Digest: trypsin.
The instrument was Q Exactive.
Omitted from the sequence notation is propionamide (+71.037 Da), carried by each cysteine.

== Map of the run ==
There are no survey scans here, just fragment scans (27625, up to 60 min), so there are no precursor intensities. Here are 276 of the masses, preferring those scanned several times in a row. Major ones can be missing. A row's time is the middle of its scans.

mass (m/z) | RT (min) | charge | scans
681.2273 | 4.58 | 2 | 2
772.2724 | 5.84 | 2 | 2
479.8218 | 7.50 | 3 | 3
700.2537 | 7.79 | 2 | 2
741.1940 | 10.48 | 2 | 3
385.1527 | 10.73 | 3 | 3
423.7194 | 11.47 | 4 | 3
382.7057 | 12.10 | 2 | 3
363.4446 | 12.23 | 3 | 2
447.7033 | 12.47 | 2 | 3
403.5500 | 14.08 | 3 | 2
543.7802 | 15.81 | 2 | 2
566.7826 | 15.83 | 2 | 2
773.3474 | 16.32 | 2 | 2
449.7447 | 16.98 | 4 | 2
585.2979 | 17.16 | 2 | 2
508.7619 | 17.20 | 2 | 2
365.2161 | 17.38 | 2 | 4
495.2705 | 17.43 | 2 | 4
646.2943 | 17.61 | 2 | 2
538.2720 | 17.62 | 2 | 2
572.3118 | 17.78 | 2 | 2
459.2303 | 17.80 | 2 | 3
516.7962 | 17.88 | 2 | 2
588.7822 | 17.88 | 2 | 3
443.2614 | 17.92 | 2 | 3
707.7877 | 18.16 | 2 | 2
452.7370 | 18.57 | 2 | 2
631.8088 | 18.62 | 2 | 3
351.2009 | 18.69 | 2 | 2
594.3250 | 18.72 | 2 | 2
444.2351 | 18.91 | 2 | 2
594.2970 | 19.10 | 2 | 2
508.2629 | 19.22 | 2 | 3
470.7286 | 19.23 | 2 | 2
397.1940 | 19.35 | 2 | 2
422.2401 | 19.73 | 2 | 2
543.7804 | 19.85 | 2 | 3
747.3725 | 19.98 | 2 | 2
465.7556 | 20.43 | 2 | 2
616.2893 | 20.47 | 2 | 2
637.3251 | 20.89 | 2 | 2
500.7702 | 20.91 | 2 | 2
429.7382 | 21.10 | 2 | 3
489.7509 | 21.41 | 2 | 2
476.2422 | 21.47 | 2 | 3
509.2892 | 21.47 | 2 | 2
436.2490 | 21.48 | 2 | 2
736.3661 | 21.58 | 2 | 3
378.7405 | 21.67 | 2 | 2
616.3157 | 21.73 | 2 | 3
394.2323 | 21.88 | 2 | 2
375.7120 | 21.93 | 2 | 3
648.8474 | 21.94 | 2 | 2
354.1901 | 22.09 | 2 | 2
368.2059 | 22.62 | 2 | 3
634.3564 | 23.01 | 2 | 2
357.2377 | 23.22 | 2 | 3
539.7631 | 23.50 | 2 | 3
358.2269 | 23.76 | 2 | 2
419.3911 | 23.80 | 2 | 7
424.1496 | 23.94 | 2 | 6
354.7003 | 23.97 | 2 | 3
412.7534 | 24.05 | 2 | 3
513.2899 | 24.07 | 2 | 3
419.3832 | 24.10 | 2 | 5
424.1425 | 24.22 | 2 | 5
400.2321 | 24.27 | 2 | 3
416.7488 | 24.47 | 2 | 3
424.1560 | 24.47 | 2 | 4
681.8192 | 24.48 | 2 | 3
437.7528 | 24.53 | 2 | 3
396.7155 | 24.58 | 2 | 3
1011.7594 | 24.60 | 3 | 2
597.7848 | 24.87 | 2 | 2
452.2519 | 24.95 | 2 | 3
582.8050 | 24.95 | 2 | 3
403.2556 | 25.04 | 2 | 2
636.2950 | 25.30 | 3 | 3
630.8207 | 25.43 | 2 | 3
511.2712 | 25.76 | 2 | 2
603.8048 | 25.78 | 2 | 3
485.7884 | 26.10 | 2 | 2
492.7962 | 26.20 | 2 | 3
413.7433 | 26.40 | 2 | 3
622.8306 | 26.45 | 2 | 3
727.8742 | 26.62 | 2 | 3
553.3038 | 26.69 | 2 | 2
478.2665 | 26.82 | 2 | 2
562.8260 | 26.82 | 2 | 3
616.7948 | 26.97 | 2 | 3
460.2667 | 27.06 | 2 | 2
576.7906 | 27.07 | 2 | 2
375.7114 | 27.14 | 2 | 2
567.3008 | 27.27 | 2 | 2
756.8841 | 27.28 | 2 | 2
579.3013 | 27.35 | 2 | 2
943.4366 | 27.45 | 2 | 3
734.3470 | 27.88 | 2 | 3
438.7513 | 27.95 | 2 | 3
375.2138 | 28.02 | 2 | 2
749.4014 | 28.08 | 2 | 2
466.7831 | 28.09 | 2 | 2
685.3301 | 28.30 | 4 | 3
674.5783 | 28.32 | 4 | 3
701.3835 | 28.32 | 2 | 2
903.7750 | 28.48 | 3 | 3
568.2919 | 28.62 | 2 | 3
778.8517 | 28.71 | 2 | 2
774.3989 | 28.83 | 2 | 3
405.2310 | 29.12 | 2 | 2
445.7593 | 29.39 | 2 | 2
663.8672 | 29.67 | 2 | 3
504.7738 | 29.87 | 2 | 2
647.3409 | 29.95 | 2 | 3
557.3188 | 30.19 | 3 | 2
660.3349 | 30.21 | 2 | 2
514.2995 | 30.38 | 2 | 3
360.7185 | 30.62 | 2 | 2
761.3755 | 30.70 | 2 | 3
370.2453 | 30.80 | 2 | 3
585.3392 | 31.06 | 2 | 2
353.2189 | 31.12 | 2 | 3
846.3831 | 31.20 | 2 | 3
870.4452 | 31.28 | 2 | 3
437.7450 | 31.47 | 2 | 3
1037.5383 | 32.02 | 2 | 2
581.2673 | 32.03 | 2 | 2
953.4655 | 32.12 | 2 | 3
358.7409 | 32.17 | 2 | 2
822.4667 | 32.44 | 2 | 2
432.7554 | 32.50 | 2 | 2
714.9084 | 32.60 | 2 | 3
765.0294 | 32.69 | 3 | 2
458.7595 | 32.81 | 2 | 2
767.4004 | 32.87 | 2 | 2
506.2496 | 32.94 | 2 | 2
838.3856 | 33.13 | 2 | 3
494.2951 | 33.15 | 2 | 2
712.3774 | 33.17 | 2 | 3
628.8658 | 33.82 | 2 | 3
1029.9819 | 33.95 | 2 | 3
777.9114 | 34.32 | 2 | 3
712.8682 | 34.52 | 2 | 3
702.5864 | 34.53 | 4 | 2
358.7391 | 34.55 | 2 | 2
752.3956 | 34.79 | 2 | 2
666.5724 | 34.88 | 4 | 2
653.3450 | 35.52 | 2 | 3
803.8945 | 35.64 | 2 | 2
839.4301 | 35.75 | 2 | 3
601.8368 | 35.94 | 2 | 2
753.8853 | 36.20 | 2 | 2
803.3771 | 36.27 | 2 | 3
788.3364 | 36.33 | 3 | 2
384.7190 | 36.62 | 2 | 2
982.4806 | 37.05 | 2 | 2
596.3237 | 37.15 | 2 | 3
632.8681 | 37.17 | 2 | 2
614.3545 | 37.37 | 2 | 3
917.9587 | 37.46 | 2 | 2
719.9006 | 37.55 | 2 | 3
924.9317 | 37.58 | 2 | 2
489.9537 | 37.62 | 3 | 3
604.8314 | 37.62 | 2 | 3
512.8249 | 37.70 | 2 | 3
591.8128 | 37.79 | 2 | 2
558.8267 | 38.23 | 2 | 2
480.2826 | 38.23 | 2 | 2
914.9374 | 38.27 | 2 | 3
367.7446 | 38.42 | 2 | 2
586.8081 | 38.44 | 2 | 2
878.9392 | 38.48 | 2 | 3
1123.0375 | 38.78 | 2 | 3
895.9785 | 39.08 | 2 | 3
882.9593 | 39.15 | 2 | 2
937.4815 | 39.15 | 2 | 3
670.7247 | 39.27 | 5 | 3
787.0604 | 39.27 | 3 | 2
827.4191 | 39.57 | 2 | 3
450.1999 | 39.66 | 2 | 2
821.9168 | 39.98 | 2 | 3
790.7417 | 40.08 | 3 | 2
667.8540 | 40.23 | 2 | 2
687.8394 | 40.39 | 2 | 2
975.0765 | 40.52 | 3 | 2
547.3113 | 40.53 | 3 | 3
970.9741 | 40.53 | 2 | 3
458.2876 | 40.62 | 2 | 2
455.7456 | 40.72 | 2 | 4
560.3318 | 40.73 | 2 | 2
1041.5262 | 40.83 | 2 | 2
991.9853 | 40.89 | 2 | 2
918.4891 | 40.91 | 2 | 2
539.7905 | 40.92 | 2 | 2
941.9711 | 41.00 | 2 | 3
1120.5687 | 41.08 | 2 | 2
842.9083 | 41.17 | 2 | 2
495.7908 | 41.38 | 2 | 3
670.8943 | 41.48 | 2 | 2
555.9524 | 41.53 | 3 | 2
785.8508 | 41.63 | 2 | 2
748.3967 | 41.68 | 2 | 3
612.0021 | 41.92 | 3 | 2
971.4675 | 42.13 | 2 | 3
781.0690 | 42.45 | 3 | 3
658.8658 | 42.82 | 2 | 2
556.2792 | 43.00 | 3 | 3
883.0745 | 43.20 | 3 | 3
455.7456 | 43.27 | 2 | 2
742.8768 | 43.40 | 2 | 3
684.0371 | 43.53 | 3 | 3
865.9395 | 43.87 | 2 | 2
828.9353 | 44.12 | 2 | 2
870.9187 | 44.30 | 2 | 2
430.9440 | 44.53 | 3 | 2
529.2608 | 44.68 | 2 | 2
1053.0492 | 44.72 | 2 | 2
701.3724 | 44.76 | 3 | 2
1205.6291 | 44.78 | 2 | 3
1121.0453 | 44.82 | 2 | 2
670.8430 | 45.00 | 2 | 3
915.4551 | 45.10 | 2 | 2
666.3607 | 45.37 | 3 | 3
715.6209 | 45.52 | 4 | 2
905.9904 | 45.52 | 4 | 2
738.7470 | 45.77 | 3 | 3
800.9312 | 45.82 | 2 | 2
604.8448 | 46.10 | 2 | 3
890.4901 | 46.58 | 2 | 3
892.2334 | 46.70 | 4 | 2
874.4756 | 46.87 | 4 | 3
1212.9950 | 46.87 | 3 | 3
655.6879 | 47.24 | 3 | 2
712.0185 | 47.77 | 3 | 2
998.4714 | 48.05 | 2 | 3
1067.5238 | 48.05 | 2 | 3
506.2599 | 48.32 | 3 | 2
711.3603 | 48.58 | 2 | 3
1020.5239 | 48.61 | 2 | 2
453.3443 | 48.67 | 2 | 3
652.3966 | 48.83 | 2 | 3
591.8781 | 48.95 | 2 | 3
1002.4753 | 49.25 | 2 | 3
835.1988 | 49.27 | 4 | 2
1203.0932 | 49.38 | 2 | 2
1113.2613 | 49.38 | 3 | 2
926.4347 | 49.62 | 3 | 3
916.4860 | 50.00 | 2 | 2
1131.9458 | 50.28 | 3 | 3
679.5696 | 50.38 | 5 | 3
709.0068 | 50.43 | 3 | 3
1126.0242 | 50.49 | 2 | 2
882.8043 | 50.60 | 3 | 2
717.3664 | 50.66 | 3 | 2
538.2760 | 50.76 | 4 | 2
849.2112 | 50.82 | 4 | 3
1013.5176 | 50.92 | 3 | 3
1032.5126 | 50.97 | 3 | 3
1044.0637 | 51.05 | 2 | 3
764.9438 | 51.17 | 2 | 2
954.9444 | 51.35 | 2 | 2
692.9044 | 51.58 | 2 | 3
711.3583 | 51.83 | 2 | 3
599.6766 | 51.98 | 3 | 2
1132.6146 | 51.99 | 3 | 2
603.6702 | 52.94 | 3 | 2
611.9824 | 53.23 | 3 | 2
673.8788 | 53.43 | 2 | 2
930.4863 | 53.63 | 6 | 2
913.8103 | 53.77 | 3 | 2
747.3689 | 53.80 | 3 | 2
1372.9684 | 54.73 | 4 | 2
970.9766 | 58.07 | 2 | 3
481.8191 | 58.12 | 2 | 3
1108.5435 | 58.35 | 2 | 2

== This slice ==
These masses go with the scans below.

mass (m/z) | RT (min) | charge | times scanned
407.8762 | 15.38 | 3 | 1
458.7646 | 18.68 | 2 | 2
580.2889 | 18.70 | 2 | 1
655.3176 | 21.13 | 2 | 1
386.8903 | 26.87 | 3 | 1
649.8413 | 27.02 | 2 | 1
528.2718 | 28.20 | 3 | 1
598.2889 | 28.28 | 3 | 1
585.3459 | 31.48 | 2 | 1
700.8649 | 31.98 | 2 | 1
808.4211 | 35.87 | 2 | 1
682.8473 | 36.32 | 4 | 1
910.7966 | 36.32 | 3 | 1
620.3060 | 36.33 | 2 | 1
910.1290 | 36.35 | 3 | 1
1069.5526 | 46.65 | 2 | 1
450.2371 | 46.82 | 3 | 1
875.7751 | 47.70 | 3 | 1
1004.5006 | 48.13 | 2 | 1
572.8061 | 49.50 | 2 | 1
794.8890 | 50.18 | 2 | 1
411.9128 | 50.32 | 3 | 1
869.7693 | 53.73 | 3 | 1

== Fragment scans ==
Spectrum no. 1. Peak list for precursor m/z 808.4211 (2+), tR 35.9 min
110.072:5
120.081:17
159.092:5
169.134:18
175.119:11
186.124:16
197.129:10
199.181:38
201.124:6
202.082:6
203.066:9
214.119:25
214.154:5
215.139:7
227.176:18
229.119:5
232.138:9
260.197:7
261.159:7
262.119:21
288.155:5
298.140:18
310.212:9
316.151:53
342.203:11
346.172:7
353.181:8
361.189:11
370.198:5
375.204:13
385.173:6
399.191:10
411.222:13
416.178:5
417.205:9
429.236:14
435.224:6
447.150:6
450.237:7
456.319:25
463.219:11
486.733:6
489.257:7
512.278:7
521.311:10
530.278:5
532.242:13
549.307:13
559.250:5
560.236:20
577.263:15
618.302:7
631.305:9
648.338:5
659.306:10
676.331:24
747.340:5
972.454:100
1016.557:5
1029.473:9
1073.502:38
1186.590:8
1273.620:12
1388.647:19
Ranked matches: not identified

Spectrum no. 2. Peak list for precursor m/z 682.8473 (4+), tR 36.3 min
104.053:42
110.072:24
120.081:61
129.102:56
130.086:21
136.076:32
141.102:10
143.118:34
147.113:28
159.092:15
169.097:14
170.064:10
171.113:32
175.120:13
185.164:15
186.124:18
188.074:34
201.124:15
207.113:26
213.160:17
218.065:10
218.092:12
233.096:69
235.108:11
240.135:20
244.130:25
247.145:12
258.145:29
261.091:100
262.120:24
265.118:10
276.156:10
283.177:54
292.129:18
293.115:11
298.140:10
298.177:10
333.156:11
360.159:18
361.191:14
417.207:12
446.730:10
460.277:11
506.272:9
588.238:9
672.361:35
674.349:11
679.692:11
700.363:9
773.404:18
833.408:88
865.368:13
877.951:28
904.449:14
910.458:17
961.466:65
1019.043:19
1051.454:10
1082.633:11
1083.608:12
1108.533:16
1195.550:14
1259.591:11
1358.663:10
Ranked matches:
1. MEVFNAPGKPTVVVDYAHTPDALEK 99%
Identified fragments:
ion	m/z
M immonium	104.053
H immonium	110.072
F immonium	120.081
y1-H2O	129.102
y1-NH3	130.086
Y immonium	136.076
internal-AP-CO	141.102
y1	147.113
internal-AP	169.097
internal-GK	186.124
internal-TV	201.124
internal-YA-CO	207.113
a2	233.096
internal-YA	235.108
internal-VF	247.145
y2-H2O	258.145
b2	261.091
internal-FN	262.120
y2	276.156
internal-PGK	283.177
internal-PTV	298.177
internal-FNA	333.156
b3	360.159
y8-H2O^2	446.730
y4	460.277
y6	672.361
y19^3	679.692
y7	773.404
y16^2	877.951
y8	910.458
y19^2	1019.043
y11	1259.591
y12	1358.663
Looks chimeric with: GLSFGAPTEMEVK (2+, m/z 683.34): b2 171.113, y7 833.408, y8 904.449, y9 961.466, y10 1108.533

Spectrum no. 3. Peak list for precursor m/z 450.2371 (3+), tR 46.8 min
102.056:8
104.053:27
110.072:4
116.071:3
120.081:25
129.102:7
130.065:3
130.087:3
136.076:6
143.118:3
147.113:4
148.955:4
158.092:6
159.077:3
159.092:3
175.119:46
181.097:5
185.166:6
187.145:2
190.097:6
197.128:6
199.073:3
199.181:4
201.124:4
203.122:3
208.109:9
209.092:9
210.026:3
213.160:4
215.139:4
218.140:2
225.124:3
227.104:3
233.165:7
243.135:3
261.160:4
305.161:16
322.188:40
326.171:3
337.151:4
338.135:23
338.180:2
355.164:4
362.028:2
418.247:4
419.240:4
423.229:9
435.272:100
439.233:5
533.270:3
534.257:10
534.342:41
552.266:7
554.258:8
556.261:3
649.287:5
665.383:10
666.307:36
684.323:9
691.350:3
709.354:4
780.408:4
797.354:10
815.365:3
Ranked matches:
1. QPELTDMVIFR 99%
Identified fragments:
ion	m/z
E immonium	102.056
M immonium	104.053
F immonium	120.081
y1-NH3	158.092
y1	175.119
internal-VI-CO	185.166
internal-LT-CO	187.145
internal-LT-H2O	197.128
b2-H2O	208.109
b2-NH3	209.092
internal-VI	213.160
internal-LT	215.139
y3^2	218.140
internal-EL-H2O	225.124
internal-PE	227.104
internal-IF-CO	233.165
internal-EL	243.135
internal-IF	261.160
y2-NH3	305.161
y2	322.188
b3-H2O	337.151
b3-NH3	338.135
b3	355.164
y3-NH3	418.247
y3	435.272
y4	534.342
b5-NH3	552.266
internal-PELTD	556.261
y5	665.383
b6-H2O	666.307
b6	684.323
y6	780.408
b7-H2O	797.354
b7	815.365

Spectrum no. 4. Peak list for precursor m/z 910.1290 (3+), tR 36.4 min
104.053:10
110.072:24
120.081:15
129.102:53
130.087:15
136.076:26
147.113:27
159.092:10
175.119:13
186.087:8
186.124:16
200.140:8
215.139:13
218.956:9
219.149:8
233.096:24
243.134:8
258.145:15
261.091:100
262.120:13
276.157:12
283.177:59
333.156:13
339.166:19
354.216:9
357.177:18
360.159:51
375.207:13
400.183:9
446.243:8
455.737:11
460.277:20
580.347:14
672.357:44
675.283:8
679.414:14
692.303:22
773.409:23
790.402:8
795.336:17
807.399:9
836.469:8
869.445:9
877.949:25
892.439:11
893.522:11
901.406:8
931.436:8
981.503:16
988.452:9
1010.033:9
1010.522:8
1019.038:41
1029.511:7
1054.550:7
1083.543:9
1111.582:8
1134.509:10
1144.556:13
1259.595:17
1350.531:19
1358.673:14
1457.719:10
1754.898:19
The same neutral mass as scan 2, at another charge and at about the same time. Shared peaks include that scan's y2, y4, y6, y7, y11, y12, y16^2 and y19^2.
Ranked matches:
1. MEVFNAPGKPTVVVDYAHTPDALEK 99%
Identified fragments:
ion	m/z
M immonium	104.053
H immonium	110.072
F immonium	120.081
y1-H2O	129.102
y1-NH3	130.087
Y immonium	136.076
y1	147.113
internal-NA	186.087
internal-GK	186.124
internal-LE-CO	215.139
a2	233.096
internal-LE	243.134
y2-H2O	258.145
b2	261.091
internal-FN	262.120
y2	276.157
internal-PGK	283.177
internal-FNA	333.156
internal-APGK	354.216
b3	360.159
y8^2	455.737
y4	460.277
internal-PGKPTV	580.347
y6	672.357
b6-NH3	675.283
b6	692.303
y7	773.409
y16-NH3^2	869.445
y16^2	877.949
y8-H2O	892.439
y9	981.503
y19-H2O^2	1010.033
y19-NH3^2	1010.522
y19^2	1019.038
y20^2	1054.550
y21^2	1111.582
y10	1144.556
y11	1259.595
y12	1358.673
y13	1457.719
y16	1754.898

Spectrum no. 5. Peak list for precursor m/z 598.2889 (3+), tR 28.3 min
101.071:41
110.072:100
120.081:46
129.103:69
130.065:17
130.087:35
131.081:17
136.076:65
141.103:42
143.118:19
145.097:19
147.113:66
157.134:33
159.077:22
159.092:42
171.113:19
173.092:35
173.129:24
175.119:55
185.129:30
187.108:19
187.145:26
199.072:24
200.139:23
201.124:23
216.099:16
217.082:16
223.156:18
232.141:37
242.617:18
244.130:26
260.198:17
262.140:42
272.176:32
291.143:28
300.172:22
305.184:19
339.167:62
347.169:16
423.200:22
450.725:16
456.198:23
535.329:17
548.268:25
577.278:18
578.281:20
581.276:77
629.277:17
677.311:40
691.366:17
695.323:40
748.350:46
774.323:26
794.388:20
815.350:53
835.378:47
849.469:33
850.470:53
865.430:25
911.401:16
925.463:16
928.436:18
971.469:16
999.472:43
Ranked matches:
1. MDRPEWIAVNPHDGR 99%
Identified fragments:
ion	m/z
H immonium	110.072
W immonium	159.092
y1	175.119
y2	232.141
y4^2	242.617
y5^2	291.143
y3	347.169
y5	581.276
b5	629.277
y6-H2O	677.311
y6	695.323
y7	794.388
b6	815.350
y8	865.430
b7-NH3	911.401
b7	928.436
b8	999.472

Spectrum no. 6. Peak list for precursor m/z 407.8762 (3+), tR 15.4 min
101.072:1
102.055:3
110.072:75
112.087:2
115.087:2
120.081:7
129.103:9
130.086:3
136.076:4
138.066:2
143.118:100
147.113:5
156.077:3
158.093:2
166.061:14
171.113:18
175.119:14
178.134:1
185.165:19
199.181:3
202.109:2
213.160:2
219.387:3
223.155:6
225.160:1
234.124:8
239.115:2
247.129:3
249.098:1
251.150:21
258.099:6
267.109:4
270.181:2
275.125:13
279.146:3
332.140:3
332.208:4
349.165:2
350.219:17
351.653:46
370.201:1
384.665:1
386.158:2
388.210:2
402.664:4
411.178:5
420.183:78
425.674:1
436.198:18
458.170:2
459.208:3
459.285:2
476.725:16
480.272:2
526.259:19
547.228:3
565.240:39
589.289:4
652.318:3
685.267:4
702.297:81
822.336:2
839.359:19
Ranked matches:
1. GLVIHHESCR 99%
Identified fragments:
ion	m/z
E immonium	102.055
H immonium	110.072
R-NH3 immonium	112.087
a2	143.118
y1-NH3	158.093
b2	171.113
y1	175.119
internal-LV-CO	185.165
internal-LV	213.160
internal-IH-CO	223.155
internal-HE-CO	239.115
internal-HH-CO	247.129
internal-HE-H2O	249.098
internal-IH	251.150
internal-HE	267.109
b3	270.181
internal-HH	275.125
y2-NH3	332.140
y2	349.165
internal-VIH	350.219
y5^2	351.653
internal-IHH	388.210
y6-H2O^2	411.178
y6^2	420.183
y3	436.198
y7^2	476.725
y8^2	526.259
y4-H2O	547.228
y4	565.240
y5-NH3	685.267
y5	702.297
y6-NH3	822.336
y6	839.359

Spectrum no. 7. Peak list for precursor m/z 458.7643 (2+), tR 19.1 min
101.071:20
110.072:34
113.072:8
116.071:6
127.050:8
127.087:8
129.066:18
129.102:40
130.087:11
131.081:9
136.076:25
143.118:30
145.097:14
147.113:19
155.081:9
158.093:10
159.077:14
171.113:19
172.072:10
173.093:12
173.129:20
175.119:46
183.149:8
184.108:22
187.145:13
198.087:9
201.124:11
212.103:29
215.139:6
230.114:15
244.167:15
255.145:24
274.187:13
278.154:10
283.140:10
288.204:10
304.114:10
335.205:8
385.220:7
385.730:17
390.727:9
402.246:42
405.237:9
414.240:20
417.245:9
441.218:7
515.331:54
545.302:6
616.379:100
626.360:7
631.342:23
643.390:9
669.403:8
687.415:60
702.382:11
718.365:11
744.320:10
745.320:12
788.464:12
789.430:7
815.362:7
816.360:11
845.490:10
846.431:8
Ranked matches: no peptide assigned

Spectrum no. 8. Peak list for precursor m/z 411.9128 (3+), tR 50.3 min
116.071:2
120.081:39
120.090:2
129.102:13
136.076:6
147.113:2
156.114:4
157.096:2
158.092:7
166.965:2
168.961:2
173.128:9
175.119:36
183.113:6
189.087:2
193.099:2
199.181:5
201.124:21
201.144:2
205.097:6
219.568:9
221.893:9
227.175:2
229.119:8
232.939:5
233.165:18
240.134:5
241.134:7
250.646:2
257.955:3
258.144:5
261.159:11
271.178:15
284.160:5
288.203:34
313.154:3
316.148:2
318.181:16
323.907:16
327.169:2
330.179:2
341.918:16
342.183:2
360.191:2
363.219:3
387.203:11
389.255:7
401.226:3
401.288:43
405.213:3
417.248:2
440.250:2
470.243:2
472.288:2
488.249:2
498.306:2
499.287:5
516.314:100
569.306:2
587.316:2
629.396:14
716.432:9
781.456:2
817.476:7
Ranked matches:
1. LFGVTSLDIIR 99%
Identified fragments:
ion	m/z
F immonium	120.081
internal-GV-CO	129.102
internal-GV	157.096
y1-NH3	158.092
internal-VT-CO	173.128
y1	175.119
internal-VT-H2O	183.113
internal-TS	189.087
internal-II-CO	199.181
internal-VT	201.124
y3^2	201.144
internal-FG	205.097
internal-II	227.175
internal-LD	229.119
a2	233.165
internal-GVT-H2O	240.134
internal-GVT	258.144
b2	261.159
y2-NH3	271.178
y2	288.203
internal-SLD	316.148
b3	318.181
a4	389.255
y3	401.288
internal-FGVT	405.213
b4	417.248
y4-H2O	498.306
y4-NH3	499.287
y4	516.314
b6-H2O	587.316
y5	629.396
y6	716.432
y7	817.476

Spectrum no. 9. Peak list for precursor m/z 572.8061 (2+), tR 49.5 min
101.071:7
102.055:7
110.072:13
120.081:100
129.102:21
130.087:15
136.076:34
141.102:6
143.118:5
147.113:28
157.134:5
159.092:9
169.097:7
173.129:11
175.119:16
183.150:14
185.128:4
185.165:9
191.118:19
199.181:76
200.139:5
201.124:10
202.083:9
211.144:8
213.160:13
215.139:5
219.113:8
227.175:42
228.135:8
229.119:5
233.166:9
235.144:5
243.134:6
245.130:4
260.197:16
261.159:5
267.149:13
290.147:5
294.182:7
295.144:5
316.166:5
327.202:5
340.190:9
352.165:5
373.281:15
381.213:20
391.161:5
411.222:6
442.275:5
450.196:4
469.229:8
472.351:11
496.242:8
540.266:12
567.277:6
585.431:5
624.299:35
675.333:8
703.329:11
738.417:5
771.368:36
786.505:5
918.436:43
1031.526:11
Ranked matches:
1. ILFFGADSFK 99%
Identified fragments:
ion	m/z
F immonium	120.081
y1-H2O	129.102
y1-NH3	130.087
y1	147.113
a2	199.181
b2	227.175
internal-LF-CO	233.166
internal-LF	261.159
internal-FF-CO	267.149
y2	294.182
internal-FF	295.144
internal-FFG	352.165
y3	381.213
internal-FGAD	391.161
y4	496.242
y5	567.277
y6	624.299
y7	771.368
y8	918.436
y9	1031.526

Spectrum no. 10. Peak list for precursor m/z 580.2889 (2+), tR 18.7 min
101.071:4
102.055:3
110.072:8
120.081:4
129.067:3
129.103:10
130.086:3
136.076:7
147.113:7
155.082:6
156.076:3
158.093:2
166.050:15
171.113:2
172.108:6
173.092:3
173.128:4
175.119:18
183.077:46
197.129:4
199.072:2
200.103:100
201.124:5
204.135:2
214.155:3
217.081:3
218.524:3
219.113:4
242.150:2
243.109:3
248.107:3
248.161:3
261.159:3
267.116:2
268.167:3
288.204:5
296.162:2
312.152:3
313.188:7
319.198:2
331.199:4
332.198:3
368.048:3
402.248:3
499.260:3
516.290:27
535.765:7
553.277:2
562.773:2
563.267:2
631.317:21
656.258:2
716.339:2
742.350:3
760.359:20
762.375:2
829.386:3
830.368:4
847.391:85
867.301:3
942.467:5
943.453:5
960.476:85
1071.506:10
Ranked matches:
1. AQLSEDNNIR 99%
Identified fragments:
ion	m/z
Q immonium	101.071
E immonium	102.055
y1-NH3	158.093
a2	172.108
internal-LS-CO	173.128
y1	175.119
b2-NH3	183.077
internal-SE-H2O	199.072
b2	200.103
internal-LS	201.124
internal-QL-CO	214.155
internal-SE	217.081
internal-QL	242.150
y2	288.204
b3-NH3	296.162
b3	313.188
y3	402.248
y4-NH3	499.260
y4	516.290
y9-H2O^2	535.765
y5	631.317
y6-H2O	742.350
y6	760.359
y7-H2O	829.386
y7-NH3	830.368
y7	847.391
y8-H2O	942.467
y8-NH3	943.453
y8	960.476
y9-NH3	1071.506

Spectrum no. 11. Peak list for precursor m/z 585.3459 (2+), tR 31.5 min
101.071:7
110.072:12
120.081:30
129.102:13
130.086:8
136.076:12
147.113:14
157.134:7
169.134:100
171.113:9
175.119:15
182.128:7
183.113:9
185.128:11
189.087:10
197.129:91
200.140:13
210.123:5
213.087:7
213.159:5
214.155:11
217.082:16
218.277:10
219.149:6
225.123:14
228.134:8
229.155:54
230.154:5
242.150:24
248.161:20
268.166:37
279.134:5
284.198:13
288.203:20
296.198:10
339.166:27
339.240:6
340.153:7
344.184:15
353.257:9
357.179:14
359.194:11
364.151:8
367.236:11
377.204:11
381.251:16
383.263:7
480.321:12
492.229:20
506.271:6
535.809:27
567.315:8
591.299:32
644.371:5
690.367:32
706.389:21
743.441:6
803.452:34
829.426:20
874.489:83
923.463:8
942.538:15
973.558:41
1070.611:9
Ranked matches:
1. VPVALVVDETK 99%
Identified fragments:
ion	m/z
y1-H2O	129.102
y1-NH3	130.086
y1	147.113
internal-AL-CO	157.134
a2	169.134
internal-VA	171.113
internal-AL	185.128
b2	197.129
internal-LV	213.159
y2	248.161
internal-PVA	268.166
internal-VAL	284.198
b3	296.198
a4	339.240
y3-H2O	359.194
b4	367.236
y3	377.204
internal-PVAL	381.251
internal-VALV	383.263
b5	480.321
y4	492.229
y10^2	535.809
y5	591.299
y6	690.367
y7	803.452
y8	874.489
y9	973.558
y10	1070.611

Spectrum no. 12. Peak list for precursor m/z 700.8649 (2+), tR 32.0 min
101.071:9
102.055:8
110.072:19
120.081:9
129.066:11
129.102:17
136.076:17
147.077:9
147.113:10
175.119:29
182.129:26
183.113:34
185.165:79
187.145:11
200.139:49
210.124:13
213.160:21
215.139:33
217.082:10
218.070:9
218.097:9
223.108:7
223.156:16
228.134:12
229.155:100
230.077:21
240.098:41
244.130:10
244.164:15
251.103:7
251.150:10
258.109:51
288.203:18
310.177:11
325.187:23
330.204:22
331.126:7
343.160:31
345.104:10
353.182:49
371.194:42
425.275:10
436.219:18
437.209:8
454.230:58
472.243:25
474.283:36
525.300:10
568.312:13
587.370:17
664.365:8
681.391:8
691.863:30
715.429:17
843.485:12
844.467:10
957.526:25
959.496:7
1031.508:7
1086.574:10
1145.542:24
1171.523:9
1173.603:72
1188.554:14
Ranked matches:
1. QVSENQQIWLR 90%
Identified fragments:
ion	m/z
a1	101.071
E immonium	102.055
y1	175.119
a2	200.139
b2-H2O	210.124
b2	228.134
y2	288.203
internal-SEN	331.126
y3	474.283
y4	587.370
p-H2O^2	691.863
y5	715.429
y6	843.485
y7	957.526
y8	1086.574
y9	1173.603

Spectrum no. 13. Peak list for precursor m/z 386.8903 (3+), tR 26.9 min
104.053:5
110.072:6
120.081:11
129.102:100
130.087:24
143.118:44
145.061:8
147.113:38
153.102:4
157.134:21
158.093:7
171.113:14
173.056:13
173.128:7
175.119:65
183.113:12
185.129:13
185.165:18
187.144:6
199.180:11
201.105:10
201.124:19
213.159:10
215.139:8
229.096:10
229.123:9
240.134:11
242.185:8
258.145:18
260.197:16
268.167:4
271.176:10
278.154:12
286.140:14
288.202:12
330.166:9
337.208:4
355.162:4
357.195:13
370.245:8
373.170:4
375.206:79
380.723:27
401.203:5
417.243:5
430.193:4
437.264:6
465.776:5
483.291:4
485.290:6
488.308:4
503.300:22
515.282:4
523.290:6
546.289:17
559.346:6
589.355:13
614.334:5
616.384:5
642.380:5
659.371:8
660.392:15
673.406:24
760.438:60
Ranked matches:
1. IDGLSGIKPMK 99%
Identified fragments:
ion	m/z
M immonium	104.053
y1-H2O	129.102
y1-NH3	130.087
y1	147.113
a2	201.124
a3	258.145
y2	278.154
b3	286.140
y6^2	337.208
y3-H2O	357.195
internal-DGLS	373.170
y3	375.206
y7^2	380.723
y8^2	437.264
y9^2	465.776
y4-H2O	485.290
y4	503.300
y10^2	523.290
y5	616.384
y6	673.406
y7	760.438

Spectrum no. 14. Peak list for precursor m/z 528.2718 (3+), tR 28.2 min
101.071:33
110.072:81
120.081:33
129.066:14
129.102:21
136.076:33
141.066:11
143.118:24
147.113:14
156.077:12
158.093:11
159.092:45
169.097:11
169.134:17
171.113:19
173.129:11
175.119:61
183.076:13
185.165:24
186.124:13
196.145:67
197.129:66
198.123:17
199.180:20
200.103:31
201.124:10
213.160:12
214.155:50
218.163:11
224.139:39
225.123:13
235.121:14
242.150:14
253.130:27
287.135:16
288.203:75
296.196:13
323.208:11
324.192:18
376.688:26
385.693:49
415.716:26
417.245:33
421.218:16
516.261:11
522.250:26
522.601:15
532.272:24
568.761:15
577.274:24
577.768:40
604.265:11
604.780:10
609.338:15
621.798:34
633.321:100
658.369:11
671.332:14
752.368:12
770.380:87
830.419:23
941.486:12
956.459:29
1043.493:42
Ranked matches:
1. QLVAQSWHTDEIR 99%
Identified fragments:
ion	m/z
a1	101.071
H immonium	110.072
internal-VA-CO	143.118
y1-NH3	158.093
W immonium	159.092
internal-VA	171.113
y1	175.119
internal-LV-CO	185.165
internal-AQ	200.103
internal-LV	213.160
a2	214.155
b2-H2O	224.139
b2-NH3	225.123
b2	242.150
internal-AQS	287.135
y2	288.203
b3-H2O	323.208
b3-NH3	324.192
y6-H2O^2	376.688
y6^2	385.693
y3	417.245
y8^2	522.250
p-NH3^3	522.601
y4	532.272
y9-H2O^2	577.274
y9-NH3^2	577.768
b6-H2O	609.338
y10^2	621.798
y5	633.321
y11^2	671.332
y6-H2O	752.368
y6	770.380
y7	956.459
y8	1043.493

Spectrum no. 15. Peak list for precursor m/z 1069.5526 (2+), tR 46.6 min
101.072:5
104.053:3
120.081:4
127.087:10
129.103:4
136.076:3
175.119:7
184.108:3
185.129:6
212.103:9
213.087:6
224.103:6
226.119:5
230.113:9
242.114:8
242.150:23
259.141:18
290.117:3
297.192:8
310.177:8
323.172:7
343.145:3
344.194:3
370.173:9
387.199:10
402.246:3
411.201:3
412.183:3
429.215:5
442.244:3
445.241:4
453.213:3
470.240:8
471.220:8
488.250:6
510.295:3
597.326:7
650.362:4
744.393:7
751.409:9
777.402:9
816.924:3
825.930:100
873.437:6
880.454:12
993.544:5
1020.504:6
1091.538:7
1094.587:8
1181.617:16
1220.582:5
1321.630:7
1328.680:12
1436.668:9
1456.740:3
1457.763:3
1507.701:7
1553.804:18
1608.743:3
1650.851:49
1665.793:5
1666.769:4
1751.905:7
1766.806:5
Ranked matches: unassigned
Part of the spectrum fits: LAGMTGTADTEAFEFSSIYK (2+, m/z 1070.00): b2 185.129, b3 242.150, y2 310.177, y4 510.295, y5 597.326, y6 744.393, y7 873.437, y8 1020.504, y9 1091.538, y10 1220.582, y11 1321.630, y13 1507.701, y14 1608.743, y16 1766.806

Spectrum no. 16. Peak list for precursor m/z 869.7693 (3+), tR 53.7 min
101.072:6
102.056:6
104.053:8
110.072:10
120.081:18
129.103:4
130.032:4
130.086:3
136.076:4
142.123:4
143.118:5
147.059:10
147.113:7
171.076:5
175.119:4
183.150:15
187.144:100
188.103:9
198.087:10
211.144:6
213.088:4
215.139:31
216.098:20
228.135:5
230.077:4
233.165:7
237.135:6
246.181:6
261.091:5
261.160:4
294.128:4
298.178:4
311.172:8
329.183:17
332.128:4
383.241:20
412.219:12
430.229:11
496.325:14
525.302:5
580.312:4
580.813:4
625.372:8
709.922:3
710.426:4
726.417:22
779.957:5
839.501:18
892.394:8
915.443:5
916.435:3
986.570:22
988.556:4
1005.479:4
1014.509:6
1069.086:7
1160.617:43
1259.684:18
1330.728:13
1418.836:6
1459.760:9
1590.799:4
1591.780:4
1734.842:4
Ranked matches:
1. TINTLNDTGSMEAVCFLTELHVK 99%
Identified fragments:
ion	m/z
E immonium	102.056
M immonium	104.053
H immonium	110.072
F immonium	120.081
y1-H2O	129.103
y1-NH3	130.086
y1	147.113
a2	187.144
internal-NT-CO	188.103
internal-NT-H2O	198.087
b2	215.139
internal-NT	216.098
internal-IN	228.135
internal-ND	230.077
internal-FL-CO	233.165
internal-HV	237.135
y2	246.181
internal-ME	261.091
internal-FL	261.160
b3-H2O	311.172
b3	329.183
internal-MEA	332.128
y3	383.241
b4-H2O	412.219
b4	430.229
y4	496.325
b5-H2O	525.302
y9^2	580.813
y5	625.372
y6	726.417
y7	839.501
y8	986.570
y9	1160.617
y10	1259.684
y11	1330.728
y12	1459.760
y13	1590.799
y15	1734.842

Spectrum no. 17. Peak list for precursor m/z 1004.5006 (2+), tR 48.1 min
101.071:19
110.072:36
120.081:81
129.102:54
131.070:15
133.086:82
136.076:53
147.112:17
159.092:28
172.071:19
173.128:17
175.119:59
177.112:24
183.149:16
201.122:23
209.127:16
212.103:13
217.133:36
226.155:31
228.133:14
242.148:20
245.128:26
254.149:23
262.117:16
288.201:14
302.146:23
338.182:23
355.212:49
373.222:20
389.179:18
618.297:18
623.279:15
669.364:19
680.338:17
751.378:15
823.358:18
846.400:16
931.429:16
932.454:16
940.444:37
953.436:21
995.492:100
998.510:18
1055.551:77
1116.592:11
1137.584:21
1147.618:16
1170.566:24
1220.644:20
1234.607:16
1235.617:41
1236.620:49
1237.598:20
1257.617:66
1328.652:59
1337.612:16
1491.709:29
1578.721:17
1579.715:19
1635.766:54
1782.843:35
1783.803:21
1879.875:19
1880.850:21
Ranked matches:
1. KPFGSYASDGTEVFSFLR 99%
Identified fragments:
ion	m/z
F immonium	120.081
Y immonium	136.076
y1	175.119
b2-NH3	209.127
internal-PF-CO	217.133
b2	226.155
internal-PF	245.128
y2	288.201
b3-H2O	355.212
b3	373.222
internal-PFGS	389.179
internal-PFGSYA	623.279
y5	669.364
b6	680.338
b7	751.378
y17-H2O^2	931.429
y17^2	940.444
b9	953.436
p-H2O^2	995.492
y9	1055.551
y10	1170.566
y11	1257.617
y12	1328.652
y13	1491.709
y14	1578.721
y14 iso1	1579.715
y15	1635.766
y16	1782.843
y17	1879.875

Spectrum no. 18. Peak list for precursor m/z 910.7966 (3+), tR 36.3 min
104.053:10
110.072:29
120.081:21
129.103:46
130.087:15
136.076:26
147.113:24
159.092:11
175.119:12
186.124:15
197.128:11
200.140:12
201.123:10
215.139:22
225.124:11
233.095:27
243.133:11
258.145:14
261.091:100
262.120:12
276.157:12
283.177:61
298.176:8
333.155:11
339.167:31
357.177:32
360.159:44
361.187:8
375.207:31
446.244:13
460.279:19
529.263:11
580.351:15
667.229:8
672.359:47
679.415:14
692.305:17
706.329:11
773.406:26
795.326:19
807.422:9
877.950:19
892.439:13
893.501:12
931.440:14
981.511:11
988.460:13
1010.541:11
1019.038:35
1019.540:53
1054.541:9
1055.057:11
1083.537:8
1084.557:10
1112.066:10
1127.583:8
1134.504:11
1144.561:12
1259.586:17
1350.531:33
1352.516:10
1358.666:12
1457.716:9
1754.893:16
Ranked matches:
1. MEVFNAPGKPTVVVDYAHTPDALEK via the M+2 peak 98%
Identified fragments:
ion	m/z
M immonium	104.053
H immonium	110.072
F immonium	120.081
y1-H2O	129.103
y1-NH3	130.087
Y immonium	136.076
y1	147.113
internal-GK	186.124
internal-TV	201.123
internal-LE-CO	215.139
internal-LE-H2O	225.124
a2	233.095
internal-LE	243.133
y2-H2O	258.145
b2	261.091
internal-FN	262.120
y2	276.157
internal-PGK	283.177
internal-PTV	298.176
internal-FNA	333.155
b3	360.159
internal-VFN	361.187
y4	460.279
internal-PGKPTV	580.351
y6	672.359
b6	692.305
y7	773.406
y16^2	877.950
y8-H2O	892.439
y9	981.511
y19-NH3^2	1010.541
y19^2	1019.038
y19^2 iso1	1019.540
y20^2	1054.541
y10	1144.561
y11	1259.586
y12	1358.666
y13	1457.716
y16	1754.893

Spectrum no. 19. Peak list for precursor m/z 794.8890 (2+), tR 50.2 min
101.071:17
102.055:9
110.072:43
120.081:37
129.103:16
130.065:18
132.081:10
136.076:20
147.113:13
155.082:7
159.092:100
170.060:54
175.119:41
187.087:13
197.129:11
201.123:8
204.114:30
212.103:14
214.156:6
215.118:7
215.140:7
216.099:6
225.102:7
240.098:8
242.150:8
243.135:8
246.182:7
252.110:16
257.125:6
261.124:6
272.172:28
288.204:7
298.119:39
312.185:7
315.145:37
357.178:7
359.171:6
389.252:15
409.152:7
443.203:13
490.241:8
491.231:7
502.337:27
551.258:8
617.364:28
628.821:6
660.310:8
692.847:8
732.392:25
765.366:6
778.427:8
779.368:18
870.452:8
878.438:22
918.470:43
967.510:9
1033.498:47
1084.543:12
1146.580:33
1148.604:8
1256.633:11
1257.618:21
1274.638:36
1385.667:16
Ranked matches:
1. WQQLDWDDITLR 90%
Identified fragments:
ion	m/z
Q immonium	101.071
W immonium	159.092
y1	175.119
internal-IT-H2O	197.129
internal-QL-CO	214.156
internal-IT	215.140
internal-QL	242.150
internal-QQ	257.125
y2	288.204
b2-NH3	298.119
b2	315.145
internal-QLD	357.178
y3	389.252
b3	443.203
y4	502.337
y5	617.364
y10-H2O^2	628.821
y11-H2O^2	692.847
y6	732.392
y7	918.470
y8	1033.498
y9	1146.580
y10-H2O	1256.633
y10-NH3	1257.618
y10	1274.638
y11-NH3	1385.667

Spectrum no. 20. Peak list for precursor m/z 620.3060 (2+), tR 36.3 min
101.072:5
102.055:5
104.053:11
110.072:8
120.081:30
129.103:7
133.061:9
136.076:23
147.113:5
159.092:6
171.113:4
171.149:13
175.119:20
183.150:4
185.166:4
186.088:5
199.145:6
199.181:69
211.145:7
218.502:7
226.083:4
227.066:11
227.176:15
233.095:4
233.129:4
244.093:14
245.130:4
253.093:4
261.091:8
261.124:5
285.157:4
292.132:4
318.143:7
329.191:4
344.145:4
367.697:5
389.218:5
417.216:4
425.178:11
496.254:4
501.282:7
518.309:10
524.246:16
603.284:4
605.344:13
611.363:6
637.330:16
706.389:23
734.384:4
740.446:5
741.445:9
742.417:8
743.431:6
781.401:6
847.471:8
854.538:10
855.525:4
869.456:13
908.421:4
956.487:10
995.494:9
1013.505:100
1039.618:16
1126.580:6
Ranked matches:
1. ATHDVLPLMEN 99%
Identified fragments:
ion	m/z
E immonium	102.055
M immonium	104.053
H immonium	110.072
y1	133.061
y2-H2O	244.093
b7^2	367.697
b4	425.178
a5	496.254
b5	524.246
y5	603.284
b6	637.330
a7	706.389
b7	734.384
b8	847.471

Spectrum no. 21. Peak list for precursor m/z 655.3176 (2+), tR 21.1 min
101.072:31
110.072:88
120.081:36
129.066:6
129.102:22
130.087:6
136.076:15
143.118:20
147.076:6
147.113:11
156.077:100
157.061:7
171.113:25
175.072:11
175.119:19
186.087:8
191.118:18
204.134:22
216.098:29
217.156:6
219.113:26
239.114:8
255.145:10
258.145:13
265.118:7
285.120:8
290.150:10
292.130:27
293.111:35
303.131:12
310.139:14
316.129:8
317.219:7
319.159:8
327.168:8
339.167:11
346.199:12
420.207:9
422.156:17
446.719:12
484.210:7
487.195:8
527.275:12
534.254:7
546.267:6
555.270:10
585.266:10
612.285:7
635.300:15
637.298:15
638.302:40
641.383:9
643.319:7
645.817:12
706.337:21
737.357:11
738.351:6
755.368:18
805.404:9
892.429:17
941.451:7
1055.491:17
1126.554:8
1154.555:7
Ranked matches:
1. AFAQHGLTDNVH 99%
Identified fragments:
ion	m/z
Q immonium	101.072
H immonium	110.072
F immonium	120.081
internal-GL-CO	143.118
y1	156.077
internal-GL	171.113
a2	191.118
b2	219.113
y2	255.145
b3	290.150
y8^2	446.719
y4	484.210
a5	527.275
y10^2	546.267
b5	555.270
y5	585.266
b6	612.285
y7-H2O	737.357
y7-NH3	738.351
y7	755.368
y8	892.429
b9	941.451
b10	1055.491
b11	1154.555

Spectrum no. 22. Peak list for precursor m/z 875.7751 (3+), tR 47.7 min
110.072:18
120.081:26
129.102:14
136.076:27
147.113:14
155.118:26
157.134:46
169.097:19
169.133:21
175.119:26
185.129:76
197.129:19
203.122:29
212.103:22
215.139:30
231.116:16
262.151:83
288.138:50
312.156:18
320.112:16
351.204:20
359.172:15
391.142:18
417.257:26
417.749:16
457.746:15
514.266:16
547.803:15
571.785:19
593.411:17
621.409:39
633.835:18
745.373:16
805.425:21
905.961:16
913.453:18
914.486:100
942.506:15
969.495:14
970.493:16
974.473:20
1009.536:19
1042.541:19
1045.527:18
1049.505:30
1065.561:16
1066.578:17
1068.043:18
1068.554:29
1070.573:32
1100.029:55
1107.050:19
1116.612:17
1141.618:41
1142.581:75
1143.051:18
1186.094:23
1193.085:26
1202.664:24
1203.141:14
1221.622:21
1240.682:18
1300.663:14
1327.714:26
Ranked matches:
1. VMGMAPVGYYDLSVAGVPVHSTAFR via the M+1 peak 90%
Identified fragments:
ion	m/z
H immonium	110.072
F immonium	120.081
Y immonium	136.076
y1	175.119
a2	203.122
b2	231.116
b3	288.138
internal-MGM	320.112
y8^2	457.746
y8	914.486
y20^2	1068.043
y20^2 iso1	1068.554
y10	1070.573
y11	1141.618
b23-H2O^2	1143.051
y12	1240.682
y13	1327.714

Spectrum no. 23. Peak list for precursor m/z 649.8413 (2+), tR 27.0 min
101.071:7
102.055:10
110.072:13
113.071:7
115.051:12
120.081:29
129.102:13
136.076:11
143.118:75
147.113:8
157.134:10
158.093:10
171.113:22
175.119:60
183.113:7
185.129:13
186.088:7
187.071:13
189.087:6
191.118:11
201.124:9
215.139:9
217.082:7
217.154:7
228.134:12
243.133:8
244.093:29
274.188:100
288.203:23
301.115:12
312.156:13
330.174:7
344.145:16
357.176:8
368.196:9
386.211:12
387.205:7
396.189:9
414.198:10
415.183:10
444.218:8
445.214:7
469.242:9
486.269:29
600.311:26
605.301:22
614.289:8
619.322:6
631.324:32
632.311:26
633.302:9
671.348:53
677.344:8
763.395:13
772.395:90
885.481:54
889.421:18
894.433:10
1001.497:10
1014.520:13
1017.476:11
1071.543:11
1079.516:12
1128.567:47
Ranked matches:
1. GIGGELTANPDVR 99%
Identified fragments:
ion	m/z
E immonium	102.055
internal-GG	115.051
a2	143.118
y1-NH3	158.093
b2	171.113
y1	175.119
internal-AN	186.088
internal-GE	187.071
internal-LT	215.139
b3	228.134
internal-EL	243.133
internal-GGE	244.093
y2	274.188
internal-PDV	312.156
internal-IGGE	357.176
b5-H2O	396.189
b5	414.198
y4-NH3	469.242
y4	486.269
y5	600.311
y6	671.348
y7	772.395
y8	885.481
y9	1014.520
y10	1071.543
y11	1128.567

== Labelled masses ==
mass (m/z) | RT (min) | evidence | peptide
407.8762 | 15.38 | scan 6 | GLVIHHESCR
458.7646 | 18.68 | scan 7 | unknown
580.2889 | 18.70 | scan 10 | AQLSEDNNIR
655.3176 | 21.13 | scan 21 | AFAQHGLTDNVH
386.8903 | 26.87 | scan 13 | IDGLSGIKPMK
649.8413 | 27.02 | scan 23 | GIGGELTANPDVR
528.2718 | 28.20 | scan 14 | QLVAQSWHTDEIR
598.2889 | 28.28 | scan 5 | MDRPEWIAVNPHDGR
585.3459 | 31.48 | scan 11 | VPVALVVDETK
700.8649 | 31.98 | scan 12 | QVSENQQIWLR
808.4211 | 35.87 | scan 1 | unknown
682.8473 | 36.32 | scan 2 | MEVFNAPGKPTVVVDYAHTPDALEK
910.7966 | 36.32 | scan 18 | MEVFNAPGKPTVVVDYAHTPDALEK via the M+2 peak
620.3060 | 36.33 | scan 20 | ATHDVLPLMEN
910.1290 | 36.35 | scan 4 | MEVFNAPGKPTVVVDYAHTPDALEK
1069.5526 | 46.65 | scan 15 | unknown
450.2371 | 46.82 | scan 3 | QPELTDMVIFR
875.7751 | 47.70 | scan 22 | VMGMAPVGYYDLSVAGVPVHSTAFR via the M+1 peak
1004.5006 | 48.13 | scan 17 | KPFGSYASDGTEVFSFLR
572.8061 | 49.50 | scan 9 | ILFFGADSFK
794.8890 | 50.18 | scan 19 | WQQLDWDDITLR
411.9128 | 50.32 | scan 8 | LFGVTSLDIIR
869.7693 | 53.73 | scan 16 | TINTLNDTGSMEAVCFLTELHVK